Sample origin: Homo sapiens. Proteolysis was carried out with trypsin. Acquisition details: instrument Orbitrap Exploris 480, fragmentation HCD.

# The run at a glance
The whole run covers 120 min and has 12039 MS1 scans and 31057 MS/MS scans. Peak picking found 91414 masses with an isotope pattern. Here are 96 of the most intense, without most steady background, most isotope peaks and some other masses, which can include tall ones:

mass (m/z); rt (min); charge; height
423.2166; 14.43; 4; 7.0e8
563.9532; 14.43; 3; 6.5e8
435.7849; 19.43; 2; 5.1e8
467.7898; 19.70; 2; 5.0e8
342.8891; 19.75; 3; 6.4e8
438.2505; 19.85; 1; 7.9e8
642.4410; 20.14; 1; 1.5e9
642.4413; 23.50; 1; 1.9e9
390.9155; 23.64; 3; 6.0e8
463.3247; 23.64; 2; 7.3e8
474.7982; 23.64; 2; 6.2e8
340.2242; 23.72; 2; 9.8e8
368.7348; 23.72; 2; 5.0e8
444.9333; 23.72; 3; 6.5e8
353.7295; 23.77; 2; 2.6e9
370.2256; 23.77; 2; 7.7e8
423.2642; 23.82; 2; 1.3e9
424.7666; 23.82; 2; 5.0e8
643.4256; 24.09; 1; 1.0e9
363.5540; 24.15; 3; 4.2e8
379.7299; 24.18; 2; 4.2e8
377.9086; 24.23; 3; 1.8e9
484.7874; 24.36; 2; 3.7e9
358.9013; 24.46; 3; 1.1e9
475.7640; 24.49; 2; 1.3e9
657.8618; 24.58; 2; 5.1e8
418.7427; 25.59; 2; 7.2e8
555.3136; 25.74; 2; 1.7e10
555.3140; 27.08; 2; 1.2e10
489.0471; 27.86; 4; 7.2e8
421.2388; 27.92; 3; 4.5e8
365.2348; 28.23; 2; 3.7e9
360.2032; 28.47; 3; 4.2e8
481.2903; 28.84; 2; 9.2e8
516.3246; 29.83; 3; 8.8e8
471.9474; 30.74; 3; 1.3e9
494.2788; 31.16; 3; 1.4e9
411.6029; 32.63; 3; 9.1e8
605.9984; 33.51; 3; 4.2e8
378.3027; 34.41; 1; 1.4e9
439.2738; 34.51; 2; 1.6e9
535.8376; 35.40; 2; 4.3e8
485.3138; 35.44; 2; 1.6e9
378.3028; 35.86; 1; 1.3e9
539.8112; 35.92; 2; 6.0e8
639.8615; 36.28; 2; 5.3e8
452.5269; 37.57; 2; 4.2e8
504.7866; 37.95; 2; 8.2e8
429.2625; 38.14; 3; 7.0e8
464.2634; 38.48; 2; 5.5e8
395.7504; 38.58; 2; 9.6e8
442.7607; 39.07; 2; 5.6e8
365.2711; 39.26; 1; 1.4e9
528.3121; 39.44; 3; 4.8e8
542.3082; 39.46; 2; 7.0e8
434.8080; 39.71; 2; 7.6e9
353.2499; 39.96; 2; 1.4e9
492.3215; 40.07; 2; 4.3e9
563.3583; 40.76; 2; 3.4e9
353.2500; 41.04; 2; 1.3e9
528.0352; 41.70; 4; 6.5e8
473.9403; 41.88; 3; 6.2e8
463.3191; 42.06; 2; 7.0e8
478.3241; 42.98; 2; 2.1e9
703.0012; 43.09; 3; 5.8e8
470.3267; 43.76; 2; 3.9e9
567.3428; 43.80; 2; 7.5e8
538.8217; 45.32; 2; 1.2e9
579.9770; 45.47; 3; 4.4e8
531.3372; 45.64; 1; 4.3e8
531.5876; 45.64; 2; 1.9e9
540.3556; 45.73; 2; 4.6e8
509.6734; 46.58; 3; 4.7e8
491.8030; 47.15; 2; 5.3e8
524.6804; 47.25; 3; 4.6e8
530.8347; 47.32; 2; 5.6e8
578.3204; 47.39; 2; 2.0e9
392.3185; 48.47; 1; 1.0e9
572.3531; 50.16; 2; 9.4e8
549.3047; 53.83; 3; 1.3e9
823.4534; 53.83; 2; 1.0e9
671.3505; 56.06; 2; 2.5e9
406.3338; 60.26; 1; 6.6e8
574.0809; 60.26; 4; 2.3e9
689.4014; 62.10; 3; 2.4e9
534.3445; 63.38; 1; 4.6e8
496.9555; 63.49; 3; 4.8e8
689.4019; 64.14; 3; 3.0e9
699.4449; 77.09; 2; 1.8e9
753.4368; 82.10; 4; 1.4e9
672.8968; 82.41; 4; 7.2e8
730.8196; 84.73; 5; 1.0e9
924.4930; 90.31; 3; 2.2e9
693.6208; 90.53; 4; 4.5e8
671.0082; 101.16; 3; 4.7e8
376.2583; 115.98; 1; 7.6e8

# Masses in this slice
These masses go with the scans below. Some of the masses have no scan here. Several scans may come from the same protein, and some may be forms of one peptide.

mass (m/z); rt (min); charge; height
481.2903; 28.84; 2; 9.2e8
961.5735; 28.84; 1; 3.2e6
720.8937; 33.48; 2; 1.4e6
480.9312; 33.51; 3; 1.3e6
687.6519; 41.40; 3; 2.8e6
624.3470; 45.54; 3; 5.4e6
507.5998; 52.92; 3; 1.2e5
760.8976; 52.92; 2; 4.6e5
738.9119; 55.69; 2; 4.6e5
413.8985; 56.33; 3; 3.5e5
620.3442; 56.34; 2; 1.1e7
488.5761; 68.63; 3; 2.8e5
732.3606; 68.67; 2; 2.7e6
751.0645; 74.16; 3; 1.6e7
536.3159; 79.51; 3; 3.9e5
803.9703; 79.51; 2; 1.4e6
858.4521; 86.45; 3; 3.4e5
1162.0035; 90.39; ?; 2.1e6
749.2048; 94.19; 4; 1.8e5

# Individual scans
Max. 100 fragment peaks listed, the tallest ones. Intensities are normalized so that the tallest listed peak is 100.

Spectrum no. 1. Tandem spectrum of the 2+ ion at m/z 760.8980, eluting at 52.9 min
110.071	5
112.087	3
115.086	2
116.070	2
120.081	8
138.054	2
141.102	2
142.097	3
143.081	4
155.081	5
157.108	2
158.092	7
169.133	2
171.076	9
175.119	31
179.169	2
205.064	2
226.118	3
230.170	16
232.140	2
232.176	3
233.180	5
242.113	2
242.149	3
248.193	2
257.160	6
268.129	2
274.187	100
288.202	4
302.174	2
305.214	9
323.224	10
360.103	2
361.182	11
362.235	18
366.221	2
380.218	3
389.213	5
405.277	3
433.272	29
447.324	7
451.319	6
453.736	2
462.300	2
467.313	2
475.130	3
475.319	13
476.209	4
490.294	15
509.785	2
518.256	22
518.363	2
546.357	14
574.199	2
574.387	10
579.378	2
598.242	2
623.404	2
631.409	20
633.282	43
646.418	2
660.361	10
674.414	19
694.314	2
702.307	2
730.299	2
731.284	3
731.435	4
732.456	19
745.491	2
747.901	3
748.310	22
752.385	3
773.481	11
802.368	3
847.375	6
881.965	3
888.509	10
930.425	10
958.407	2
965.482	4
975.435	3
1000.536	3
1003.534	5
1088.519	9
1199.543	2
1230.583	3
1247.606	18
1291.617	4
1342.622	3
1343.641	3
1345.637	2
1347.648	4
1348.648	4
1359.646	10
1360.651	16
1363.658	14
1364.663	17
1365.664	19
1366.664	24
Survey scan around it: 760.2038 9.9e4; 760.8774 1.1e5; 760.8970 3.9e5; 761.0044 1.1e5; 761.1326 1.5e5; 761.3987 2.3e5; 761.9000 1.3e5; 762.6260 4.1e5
Rank 1: [+304.2071]-QIQVN[+0.9840]DEDVR
Conf.: 99%
Peak labels:
  112.087 imm R-NH3
  157.108 y1-H2O
  158.092 y1-NH3
  175.119 y1
  242.149 int IQ
  257.160 y2-NH3
  274.187 y2
  305.214 intact tag
  360.103 int N[+0.9840]DE
  389.213 y3
  405.277 a1
  433.272 b1
  475.130 int N[+0.9840]DED
  518.256 y4
  518.363 a2
  546.357 b2
  633.282 y5
  646.418 a3
  674.414 b3
  730.299 y6-H2O
  731.284 y6-NH3
  745.491 a4
  748.310 y6
  752.385 p-NH3++
  773.481 b4
  847.375 y7
  888.509 b5
  958.407 y8-NH3
  975.435 y8
  1003.534 b6
  1088.519 y9
  1230.583 b8-NH3
  1247.606 b8

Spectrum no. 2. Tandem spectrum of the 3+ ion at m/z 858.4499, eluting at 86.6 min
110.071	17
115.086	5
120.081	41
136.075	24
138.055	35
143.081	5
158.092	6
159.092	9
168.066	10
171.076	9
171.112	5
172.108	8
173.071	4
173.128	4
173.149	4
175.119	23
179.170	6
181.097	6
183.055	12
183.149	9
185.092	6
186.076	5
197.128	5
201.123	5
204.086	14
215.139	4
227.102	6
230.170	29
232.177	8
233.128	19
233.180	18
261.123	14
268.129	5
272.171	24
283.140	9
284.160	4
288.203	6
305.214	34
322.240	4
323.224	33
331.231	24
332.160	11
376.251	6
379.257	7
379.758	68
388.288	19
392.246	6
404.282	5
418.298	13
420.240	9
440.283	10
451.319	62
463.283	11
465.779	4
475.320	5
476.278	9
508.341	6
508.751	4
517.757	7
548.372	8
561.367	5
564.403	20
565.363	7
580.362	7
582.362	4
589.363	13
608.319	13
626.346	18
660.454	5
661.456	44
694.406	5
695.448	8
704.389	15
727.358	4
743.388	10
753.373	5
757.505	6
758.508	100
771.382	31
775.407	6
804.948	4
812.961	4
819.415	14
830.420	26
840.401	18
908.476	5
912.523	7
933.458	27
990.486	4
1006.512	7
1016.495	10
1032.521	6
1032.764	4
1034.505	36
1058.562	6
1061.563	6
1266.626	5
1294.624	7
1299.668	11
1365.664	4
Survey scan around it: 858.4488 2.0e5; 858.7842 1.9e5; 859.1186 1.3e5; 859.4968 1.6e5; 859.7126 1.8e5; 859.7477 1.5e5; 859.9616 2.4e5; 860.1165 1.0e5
Rank 1: [+304.2071]-GNIDN[+0.9840]NTPYAN[+0.9840]SFTPPIK[+304.2071]
Conf.: 95%
Peak labels:
  120.081 imm F
  136.075 imm Y
  305.214 intact tag
  331.231 y3++
  332.160 int PYA
  379.758 y4++
  451.319 y1
  476.278 b2
  561.367 a3
  564.403 y2
  589.363 b3
  661.456 y3
  704.389 b4
  758.508 y4
  819.415 b5
  933.458 b6
  1006.512 a7
  1016.495 b7-H2O
  1034.505 b7
  1266.626 a9
  1294.624 b9
  1365.664 b10

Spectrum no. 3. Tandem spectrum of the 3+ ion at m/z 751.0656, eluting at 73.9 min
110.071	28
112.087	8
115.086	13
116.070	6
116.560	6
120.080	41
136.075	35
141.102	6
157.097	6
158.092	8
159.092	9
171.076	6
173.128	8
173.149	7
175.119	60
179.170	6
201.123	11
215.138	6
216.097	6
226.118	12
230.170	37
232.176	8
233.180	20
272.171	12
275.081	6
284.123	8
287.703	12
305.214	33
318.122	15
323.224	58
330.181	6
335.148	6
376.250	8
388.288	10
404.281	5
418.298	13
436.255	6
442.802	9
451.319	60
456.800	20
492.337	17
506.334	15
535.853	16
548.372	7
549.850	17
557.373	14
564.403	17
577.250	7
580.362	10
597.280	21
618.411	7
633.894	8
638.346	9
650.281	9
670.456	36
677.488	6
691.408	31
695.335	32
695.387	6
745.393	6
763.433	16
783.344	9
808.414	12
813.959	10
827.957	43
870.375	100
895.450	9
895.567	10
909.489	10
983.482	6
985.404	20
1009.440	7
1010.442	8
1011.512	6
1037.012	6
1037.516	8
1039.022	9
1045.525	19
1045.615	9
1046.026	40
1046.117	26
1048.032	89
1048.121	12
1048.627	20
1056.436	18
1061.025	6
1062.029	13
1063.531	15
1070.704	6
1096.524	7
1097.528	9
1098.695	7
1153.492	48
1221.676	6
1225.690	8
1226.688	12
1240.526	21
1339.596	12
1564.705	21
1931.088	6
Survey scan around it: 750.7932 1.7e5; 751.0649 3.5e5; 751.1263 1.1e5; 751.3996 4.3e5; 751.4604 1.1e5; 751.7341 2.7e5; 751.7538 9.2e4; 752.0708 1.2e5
Rank 1: [+304.2071]-LRLPQVSPADSGEYVC[+57.0215]R
Conf.: 99%
Peak labels:
  112.087 imm R-NH3
  136.075 imm Y
  158.092 y1-NH3
  175.119 y1
  226.118 int PQ
  284.123 int PAD
  287.703 b2++
  305.214 intact tag
  318.122 y2-NH3
  335.148 y2
  418.298 b1
  456.800 b5++
  506.334 b6++
  549.850 b7++
  557.373 b2-NH3
  577.250 y10++
  597.280 y4
  633.894 b9++
  670.456 b3-NH3
  691.408 b10++
  745.393 p-NH3+++
  763.433 b12++
  783.344 y6
  827.957 b13++
  870.375 y7
  895.567 b5-NH3
  909.489 b14++
  985.404 y8
  1056.436 y9
  1070.704 a7
  1098.695 b7
  1153.492 y10
  1240.526 y11
  1339.596 y12
  1564.705 y14

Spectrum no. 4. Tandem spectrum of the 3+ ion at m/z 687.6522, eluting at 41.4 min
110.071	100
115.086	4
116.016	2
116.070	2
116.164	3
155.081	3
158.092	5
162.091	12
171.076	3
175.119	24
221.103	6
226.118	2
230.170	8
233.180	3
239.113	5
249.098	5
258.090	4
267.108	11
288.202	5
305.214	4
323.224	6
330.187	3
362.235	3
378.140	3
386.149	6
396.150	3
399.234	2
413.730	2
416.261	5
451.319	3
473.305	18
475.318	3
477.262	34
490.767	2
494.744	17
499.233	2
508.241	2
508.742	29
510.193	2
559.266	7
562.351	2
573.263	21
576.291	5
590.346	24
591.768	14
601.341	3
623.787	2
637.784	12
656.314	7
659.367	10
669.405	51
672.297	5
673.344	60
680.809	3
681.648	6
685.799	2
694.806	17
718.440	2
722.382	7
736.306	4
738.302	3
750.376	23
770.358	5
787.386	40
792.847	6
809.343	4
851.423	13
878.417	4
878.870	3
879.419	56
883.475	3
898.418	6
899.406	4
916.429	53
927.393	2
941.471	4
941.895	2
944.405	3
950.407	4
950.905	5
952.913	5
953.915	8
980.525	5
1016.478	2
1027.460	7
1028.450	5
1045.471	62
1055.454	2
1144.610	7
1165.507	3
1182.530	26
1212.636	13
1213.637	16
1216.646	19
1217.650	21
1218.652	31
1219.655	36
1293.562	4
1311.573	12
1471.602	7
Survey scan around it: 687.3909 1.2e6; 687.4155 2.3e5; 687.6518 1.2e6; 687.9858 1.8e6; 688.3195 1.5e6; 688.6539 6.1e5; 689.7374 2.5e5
Rank 1: [+304.2071]-GDLC[+57.0215]EHEENPC[+57.0215]QLR
Conf.: 99%
Peak labels:
  110.071 imm H
  158.092 y1-NH3
  175.119 y1
  239.113 int EH-CO
  249.098 int EH-H2O
  258.090 int PC[+57.0215]
  267.108 int EH
  288.202 y2
  305.214 intact tag
  362.235 b1
  378.140 int EHE-H2O
  386.149 int PC[+57.0215]Q
  396.150 int EHE
  399.234 y3-NH3
  416.261 y3
  477.262 b2
  499.233 int PC[+57.0215]QL
  508.742 b6++
  510.193 int HEEN
  559.266 y4-NH3
  562.351 a3
  573.263 b7++
  576.291 y4
  590.346 b3
  591.768 y9++
  637.784 b8++
  656.314 y5-NH3
  673.344 y5
  681.648 p-H2O+++
  685.799 b9-H2O++
  694.806 b9++
  722.382 a4
  736.306 y11++
  750.376 b4
  770.358 y6-NH3
  787.386 y6
  792.847 y12++
  851.423 a5
  878.870 b12-NH3++
  879.419 b5
  898.418 y7-H2O
  899.406 y7-NH3
  916.429 y7
  1016.478 b6
  1027.460 y8-H2O
  1028.450 y8-NH3
  1045.471 y8
  1165.507 y9-NH3
  1182.530 y9
  1293.562 y10-H2O
  1311.573 y10
  1471.602 y11

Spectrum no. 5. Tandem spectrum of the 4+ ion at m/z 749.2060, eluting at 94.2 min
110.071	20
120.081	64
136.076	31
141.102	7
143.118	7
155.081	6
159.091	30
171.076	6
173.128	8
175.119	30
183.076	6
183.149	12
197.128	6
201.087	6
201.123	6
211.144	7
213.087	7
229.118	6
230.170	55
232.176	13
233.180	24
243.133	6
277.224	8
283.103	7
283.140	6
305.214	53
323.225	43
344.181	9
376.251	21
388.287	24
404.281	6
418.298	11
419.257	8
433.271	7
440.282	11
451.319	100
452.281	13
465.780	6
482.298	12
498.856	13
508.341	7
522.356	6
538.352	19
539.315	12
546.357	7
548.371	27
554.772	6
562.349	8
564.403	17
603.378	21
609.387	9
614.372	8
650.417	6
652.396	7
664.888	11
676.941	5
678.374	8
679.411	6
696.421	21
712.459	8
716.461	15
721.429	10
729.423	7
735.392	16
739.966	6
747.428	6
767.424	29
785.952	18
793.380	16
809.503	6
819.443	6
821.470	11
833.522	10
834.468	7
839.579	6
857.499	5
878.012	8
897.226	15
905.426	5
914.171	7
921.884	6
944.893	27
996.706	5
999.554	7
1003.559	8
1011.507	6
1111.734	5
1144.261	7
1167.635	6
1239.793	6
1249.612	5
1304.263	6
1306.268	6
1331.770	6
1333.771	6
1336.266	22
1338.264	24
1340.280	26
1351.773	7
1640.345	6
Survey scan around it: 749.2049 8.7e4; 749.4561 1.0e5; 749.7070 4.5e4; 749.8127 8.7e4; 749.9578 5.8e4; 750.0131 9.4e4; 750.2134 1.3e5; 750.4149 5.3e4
Rank 1: [+304.2071]-AYIDK[+304.2071]EIEALQDK[+304.2071]IK[+304.2071]
Conf.: 99%
Peak labels:
  136.076 imm Y
  305.214 intact tag
  376.251 b1
  451.319 y1
  498.856 y3++
  539.315 b2
  564.403 y2
  652.396 b3
  664.888 b6++
  676.941 y6++
  712.459 y7++
  721.429 b7++
  767.424 b4
  785.952 b8++
  821.470 b9++
  833.522 y9++
  878.012 b10++
  996.706 y3
  999.554 b12++
  1111.734 y4
  1239.793 y5

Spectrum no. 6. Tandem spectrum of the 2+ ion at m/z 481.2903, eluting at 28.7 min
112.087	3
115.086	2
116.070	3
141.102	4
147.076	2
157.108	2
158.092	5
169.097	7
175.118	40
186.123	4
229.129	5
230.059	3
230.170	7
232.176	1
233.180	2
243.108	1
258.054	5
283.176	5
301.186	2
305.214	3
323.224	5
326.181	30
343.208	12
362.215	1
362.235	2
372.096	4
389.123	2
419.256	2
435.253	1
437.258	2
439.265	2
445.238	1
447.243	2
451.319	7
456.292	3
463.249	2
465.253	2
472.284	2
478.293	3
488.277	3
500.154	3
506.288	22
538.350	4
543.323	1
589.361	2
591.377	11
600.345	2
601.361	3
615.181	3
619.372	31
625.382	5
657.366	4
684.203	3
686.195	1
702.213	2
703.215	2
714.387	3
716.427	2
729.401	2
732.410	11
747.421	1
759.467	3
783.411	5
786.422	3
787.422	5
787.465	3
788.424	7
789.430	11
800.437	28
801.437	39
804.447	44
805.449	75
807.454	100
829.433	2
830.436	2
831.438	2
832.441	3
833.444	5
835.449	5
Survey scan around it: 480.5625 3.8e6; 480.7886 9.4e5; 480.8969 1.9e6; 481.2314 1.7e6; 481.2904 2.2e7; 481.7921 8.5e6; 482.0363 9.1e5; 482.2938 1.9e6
Rank 1: [+304.2071]-GGSLPAR
Conf.: 99%
Peak labels:
  112.087 imm R-NH3
  157.108 y1-H2O
  158.092 y1-NH3
  175.118 y1
  229.129 y2-NH3
  305.214 intact tag
  326.181 y3-NH3
  343.208 y3
  362.235 b1
  419.256 b2
  439.265 y4-NH3
  456.292 y4
  472.284 p-H2O++
  478.293 a3
  488.277 b3-H2O
  506.288 b3
  543.323 y5
  591.377 a4
  600.345 y6
  601.361 b4-H2O
  619.372 b4
  716.427 b5
  759.467 a6
  787.465 b6

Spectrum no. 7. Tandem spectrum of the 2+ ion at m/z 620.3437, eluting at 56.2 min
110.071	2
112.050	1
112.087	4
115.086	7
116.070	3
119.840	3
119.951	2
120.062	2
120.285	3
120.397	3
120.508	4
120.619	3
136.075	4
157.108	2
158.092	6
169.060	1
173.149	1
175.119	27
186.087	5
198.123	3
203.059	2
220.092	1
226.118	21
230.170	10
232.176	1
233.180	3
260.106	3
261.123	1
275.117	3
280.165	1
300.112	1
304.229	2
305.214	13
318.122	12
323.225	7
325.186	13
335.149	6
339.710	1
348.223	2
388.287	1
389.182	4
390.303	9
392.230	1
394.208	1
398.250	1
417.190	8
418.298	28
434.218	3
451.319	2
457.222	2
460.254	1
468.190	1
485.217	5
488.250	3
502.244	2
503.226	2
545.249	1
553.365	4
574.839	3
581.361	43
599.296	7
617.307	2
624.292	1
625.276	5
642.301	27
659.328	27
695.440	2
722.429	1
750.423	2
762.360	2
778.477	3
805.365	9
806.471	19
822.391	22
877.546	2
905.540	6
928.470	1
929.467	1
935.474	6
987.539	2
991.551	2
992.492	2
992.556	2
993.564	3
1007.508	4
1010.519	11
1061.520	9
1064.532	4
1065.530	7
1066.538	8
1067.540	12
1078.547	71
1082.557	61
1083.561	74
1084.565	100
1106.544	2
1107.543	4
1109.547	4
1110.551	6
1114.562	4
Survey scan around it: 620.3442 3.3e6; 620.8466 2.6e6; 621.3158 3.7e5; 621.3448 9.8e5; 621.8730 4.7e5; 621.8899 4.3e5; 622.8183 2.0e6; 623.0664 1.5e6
Rank 1: [+304.2071]-LYPQVC[+57.0215]R
Conf.: 95%
Peak labels:
  112.087 imm R-NH3
  136.075 imm Y
  157.108 y1-H2O
  158.092 y1-NH3
  175.119 y1
  305.214 intact tag
  318.122 y2-NH3
  325.186 int PQV
  335.149 y2
  389.182 int YPQ
  390.303 a1
  417.190 y3-NH3
  418.298 b1
  434.218 y3
  485.217 int PQVC[+57.0215]
  488.250 int YPQV
  545.249 y4-NH3
  553.365 a2
  581.361 b2
  642.301 y5-NH3
  659.328 y5
  778.477 a4
  805.365 y6-NH3
  806.471 b4
  822.391 y6
  877.546 a5
  905.540 b5

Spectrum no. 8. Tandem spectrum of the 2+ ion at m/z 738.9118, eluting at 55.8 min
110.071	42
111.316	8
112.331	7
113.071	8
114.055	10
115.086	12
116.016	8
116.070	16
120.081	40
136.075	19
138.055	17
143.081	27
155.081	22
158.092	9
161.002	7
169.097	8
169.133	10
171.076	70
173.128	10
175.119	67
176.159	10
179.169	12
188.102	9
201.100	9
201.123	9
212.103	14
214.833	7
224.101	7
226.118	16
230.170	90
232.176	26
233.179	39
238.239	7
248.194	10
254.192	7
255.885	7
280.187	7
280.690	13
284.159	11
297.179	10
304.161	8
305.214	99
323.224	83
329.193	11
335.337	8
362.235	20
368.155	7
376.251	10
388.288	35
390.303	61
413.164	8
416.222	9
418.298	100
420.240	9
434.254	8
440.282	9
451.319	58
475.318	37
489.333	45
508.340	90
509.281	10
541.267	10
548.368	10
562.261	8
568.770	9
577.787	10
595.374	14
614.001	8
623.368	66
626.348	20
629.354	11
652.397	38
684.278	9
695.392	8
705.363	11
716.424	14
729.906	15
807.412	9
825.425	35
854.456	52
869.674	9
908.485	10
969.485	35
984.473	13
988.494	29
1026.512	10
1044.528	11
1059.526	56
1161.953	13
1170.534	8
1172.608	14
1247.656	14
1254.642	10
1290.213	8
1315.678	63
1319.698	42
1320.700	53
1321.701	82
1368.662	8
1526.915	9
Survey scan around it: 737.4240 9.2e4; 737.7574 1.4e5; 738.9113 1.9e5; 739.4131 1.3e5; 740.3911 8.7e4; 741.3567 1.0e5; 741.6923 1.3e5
Rank 1: [+304.2071]-IAYSN[+0.9840]DGK[+304.2071]
Conf.: 99%
Peak labels:
  136.075 imm Y
  305.214 intact tag
  390.303 a1
  418.298 b1
  451.319 y1
  489.333 b2
  508.340 y2
  623.368 y3
  652.397 b3
  729.906 p-H2O++
  807.412 y5-H2O
  825.425 y5
  854.456 b5
  969.485 b6
  988.494 y6
  1026.512 b7
  1059.526 y7

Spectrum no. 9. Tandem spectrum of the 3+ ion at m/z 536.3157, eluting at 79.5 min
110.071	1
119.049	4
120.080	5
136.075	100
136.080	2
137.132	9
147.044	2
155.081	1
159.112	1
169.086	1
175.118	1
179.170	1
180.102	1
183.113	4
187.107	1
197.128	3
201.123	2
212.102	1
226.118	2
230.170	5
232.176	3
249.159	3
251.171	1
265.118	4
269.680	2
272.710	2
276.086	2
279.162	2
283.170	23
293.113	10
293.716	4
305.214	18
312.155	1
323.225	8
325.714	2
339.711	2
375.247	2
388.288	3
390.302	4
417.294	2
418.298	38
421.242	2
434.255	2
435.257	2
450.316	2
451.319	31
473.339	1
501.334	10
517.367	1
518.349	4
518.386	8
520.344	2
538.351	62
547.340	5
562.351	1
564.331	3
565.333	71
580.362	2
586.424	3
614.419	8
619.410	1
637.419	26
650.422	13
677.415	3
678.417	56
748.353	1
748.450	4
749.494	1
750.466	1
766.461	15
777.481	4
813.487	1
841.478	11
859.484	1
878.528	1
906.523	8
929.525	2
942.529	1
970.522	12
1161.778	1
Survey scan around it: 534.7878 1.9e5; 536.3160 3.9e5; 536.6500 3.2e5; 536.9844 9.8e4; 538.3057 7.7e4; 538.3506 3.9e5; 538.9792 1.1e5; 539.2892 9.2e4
Rank 1: [+304.2071]-LM[+15.9949]IYEVSK[+304.2071]
Conf.: 99%
Peak labels:
  136.075 imm Y
  159.112 int VS-CO
  187.107 int VS
  265.118 int YE-CO
  269.680 y2++
  293.113 int YE
  305.214 intact tag
  390.302 a1
  418.298 b1
  451.319 y1
  501.334 b2-CH4SO
  520.344 y2-H2O
  538.351 y2
  565.333 b2
  614.419 b3-CH4SO
  619.410 y3-H2O
  637.419 y3
  650.422 a3
  678.417 b3
  748.450 y4-H2O
  766.461 y4
  777.481 b4-CH4SO
  813.487 a4
  841.478 b4
  906.523 b5-CH4SO
  929.525 y5
  942.529 a5
  970.522 b5

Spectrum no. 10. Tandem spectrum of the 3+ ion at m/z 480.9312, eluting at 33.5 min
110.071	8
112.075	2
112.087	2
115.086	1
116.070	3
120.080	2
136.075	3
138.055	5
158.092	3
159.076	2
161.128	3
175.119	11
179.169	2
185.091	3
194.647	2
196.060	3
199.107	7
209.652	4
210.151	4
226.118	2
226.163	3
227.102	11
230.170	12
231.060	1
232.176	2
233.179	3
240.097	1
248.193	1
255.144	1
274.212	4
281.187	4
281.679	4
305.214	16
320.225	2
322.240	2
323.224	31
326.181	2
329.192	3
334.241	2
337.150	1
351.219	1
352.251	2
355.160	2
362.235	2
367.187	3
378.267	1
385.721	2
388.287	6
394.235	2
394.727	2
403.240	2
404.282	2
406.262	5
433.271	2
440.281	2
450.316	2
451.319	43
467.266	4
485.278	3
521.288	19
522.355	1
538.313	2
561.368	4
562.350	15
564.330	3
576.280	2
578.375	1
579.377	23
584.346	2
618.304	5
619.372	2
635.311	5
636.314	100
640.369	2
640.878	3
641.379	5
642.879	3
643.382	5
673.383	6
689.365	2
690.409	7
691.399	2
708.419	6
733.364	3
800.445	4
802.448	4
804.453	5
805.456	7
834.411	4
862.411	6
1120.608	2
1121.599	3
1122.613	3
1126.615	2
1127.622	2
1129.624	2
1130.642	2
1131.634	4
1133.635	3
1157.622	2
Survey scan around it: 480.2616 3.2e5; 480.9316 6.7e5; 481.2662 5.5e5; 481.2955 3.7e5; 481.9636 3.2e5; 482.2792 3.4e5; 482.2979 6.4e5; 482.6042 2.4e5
Rank 1: [+304.2071]-TDDPEQK[+304.2071]
Conf.: 99%
Peak labels:
  199.107 int PE-CO
  226.163 y1++
  227.102 int PE
  231.060 int DD
  281.679 y2-NH3++
  305.214 intact tag
  337.150 int PEQ-H2O
  355.160 int PEQ
  378.267 a1
  394.235 y4-H2O++
  394.727 y4-NH3++
  403.240 y4++
  406.262 b1
  451.319 y1
  521.288 b2
  561.368 y2-H2O
  562.350 y2-NH3
  579.377 y2
  618.304 b3-H2O
  636.314 b3
  690.409 y3-H2O
  691.399 y3-NH3
  708.419 y3
  733.364 b4
  834.411 a5
  862.411 b5

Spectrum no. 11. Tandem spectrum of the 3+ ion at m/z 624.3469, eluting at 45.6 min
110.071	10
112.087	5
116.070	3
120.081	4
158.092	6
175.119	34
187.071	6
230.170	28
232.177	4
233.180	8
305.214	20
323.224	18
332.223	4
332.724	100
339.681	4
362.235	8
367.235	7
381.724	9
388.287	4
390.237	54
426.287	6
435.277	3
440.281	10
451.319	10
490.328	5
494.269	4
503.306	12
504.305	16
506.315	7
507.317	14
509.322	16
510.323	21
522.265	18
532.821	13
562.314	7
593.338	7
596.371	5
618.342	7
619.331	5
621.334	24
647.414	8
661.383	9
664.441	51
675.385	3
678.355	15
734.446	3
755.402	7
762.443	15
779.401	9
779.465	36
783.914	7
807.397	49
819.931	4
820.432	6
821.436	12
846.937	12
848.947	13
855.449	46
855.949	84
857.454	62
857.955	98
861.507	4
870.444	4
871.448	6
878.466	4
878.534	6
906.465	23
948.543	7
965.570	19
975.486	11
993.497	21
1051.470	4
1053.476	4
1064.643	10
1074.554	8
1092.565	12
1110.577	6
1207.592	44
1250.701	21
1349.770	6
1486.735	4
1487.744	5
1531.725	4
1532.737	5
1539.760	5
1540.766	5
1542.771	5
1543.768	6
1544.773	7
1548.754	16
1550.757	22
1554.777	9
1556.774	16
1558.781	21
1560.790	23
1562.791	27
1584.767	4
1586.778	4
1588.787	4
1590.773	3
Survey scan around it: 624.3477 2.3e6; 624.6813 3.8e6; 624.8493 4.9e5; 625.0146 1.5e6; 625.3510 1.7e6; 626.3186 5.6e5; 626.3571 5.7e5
Rank 1: [+304.2071]-GC[+57.0215]VGEVSVN[+0.9840]GK[+304.2071]R
Conf.: 99%
Peak labels:
  112.087 imm R-NH3
  158.092 y1-NH3
  175.119 y1
  187.071 int GE
  305.214 intact tag
  332.724 y3++
  362.235 b1
  381.724 y4-NH3++
  390.237 y4++
  490.328 int GK[+304.2071]
  494.269 a2
  522.265 b2
  532.821 y7++
  593.338 a3
  618.342 p-H2O+++
  621.334 b3
  647.414 y3-NH3
  664.441 y3
  675.385 y10++
  678.355 b4
  755.402 y11++
  762.443 y4-NH3
  779.401 a5
  779.465 y4
  807.397 b5
  861.507 y5-NH3
  878.466 a6
  878.534 y5
  906.465 b6
  948.543 y6-NH3
  965.570 y6
  975.486 b7-H2O
  993.497 b7
  1064.643 y7
  1074.554 b8-H2O
  1092.565 b8
  1207.592 b9
  1250.701 y9
  1349.770 y10

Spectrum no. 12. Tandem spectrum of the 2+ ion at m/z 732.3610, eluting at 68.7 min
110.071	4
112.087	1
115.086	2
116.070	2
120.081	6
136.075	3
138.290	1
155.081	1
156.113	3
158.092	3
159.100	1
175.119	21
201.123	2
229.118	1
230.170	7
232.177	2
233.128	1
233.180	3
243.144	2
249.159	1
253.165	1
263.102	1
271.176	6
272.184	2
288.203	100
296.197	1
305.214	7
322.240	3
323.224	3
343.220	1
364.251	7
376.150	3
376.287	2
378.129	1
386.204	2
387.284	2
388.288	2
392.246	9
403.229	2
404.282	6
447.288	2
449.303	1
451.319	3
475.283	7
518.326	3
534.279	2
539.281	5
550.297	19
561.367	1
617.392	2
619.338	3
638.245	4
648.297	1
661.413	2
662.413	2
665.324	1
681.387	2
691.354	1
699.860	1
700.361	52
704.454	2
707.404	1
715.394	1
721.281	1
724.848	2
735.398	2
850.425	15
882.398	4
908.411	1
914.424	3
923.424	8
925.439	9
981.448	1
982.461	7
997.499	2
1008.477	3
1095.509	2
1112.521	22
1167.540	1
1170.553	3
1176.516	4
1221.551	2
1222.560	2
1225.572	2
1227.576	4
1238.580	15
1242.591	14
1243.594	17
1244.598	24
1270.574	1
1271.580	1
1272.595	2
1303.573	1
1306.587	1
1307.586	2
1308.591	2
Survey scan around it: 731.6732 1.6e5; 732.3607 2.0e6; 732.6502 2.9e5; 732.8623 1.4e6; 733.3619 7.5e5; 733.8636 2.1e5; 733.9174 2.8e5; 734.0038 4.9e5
Rank 1: [+304.2071]-SM[+15.9949]PYDFDIR
Conf.: 99%
Peak labels:
  112.087 imm R-NH3
  120.081 imm F
  136.075 imm Y
  158.092 y1-NH3
  175.119 y1
  271.176 y2-NH3
  288.203 y2
  305.214 intact tag
  364.251 a1
  376.150 int PYD
  378.129 int DFD
  386.204 y3-NH3
  392.246 b1
  403.229 y3
  475.283 b2-CH4SO
  539.281 b2
  550.297 y4
  638.245 int PYDFD
  648.297 y5-NH3
  665.324 y5
  700.361 p-CH4SO++
  735.398 b4-CH4SO
  850.425 b5-CH4SO
  908.411 y7-NH3
  914.424 b5
  925.439 y7
  997.499 b6-CH4SO
  1008.477 y8-CH4SO
  1112.521 b7-CH4SO
  1176.516 b7
  1271.580 b8-H2O

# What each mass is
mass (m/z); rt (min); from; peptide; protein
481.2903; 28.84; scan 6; [+304.2071]-GGSLPAR; HSPG2
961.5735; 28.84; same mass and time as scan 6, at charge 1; [+304.2071]-GGSLPAR; HSPG2
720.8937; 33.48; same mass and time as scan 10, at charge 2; [+304.2071]-TDDPEQK[+304.2071]; ASPH
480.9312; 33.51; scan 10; [+304.2071]-TDDPEQK[+304.2071]; ASPH
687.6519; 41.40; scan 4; [+304.2071]-GDLC[+57.0215]EHEENPC[+57.0215]QLR; HSPG2
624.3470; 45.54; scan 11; [+304.2071]-GC[+57.0215]VGEVSVN[+0.9840]GK[+304.2071]R; HSPG2
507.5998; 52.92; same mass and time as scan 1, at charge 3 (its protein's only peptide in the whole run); [+304.2071]-QIQVN[+0.9840]DEDVR; RAB23 (rests on one peptide)
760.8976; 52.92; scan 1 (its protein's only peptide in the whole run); [+304.2071]-QIQVN[+0.9840]DEDVR; RAB23 (rests on one peptide)
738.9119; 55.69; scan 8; [+304.2071]-IAYSN[+0.9840]DGK[+304.2071]; EDIL3
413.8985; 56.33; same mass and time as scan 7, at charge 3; [+304.2071]-LYPQVC[+57.0215]R; EDIL3
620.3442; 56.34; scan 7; [+304.2071]-LYPQVC[+57.0215]R; EDIL3
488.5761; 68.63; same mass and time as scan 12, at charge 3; [+304.2071]-SM[+15.9949]PYDFDIR; SULF1
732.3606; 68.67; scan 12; [+304.2071]-SM[+15.9949]PYDFDIR; SULF1
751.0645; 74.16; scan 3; [+304.2071]-LRLPQVSPADSGEYVC[+57.0215]R; HSPG2
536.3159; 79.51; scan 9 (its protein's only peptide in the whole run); [+304.2071]-LM[+15.9949]IYEVSK[+304.2071]; IGLV2-8 (rests on one peptide)
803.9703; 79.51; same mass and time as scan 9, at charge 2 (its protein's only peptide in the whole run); [+304.2071]-LM[+15.9949]IYEVSK[+304.2071]; IGLV2-8 (rests on one peptide)
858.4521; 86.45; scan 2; [+304.2071]-GNIDN[+0.9840]NTPYAN[+0.9840]SFTPPIK[+304.2071]; EDIL3
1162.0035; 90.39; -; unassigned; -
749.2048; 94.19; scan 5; [+304.2071]-AYIDK[+304.2071]EIEALQDK[+304.2071]IK[+304.2071]; SULF1

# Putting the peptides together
- Scans 2, 7 and 8: 3 peptides of EGF-like repeat and discoidin I-like domain-containing protein 3 (EDIL3, O43854). These scans cover residues 248-255, 273-290 and 296-302 of its 480 residues.
- Scans 3, 4, 6 and 11: 4 peptides of Basement membrane-specific heparan sulfate proteoglycan core protein (HSPG2, P98160). These scans cover residues 2102-2118, 2189-2195, 4075-4086 and 4137-4150 of its 4391 residues.
- Scans 5 and 12: 2 peptides of Extracellular sulfatase Sulf-1 (SULF1, Q8IWU6). These scans cover residues 331-339 and 644-658 of its 871 residues.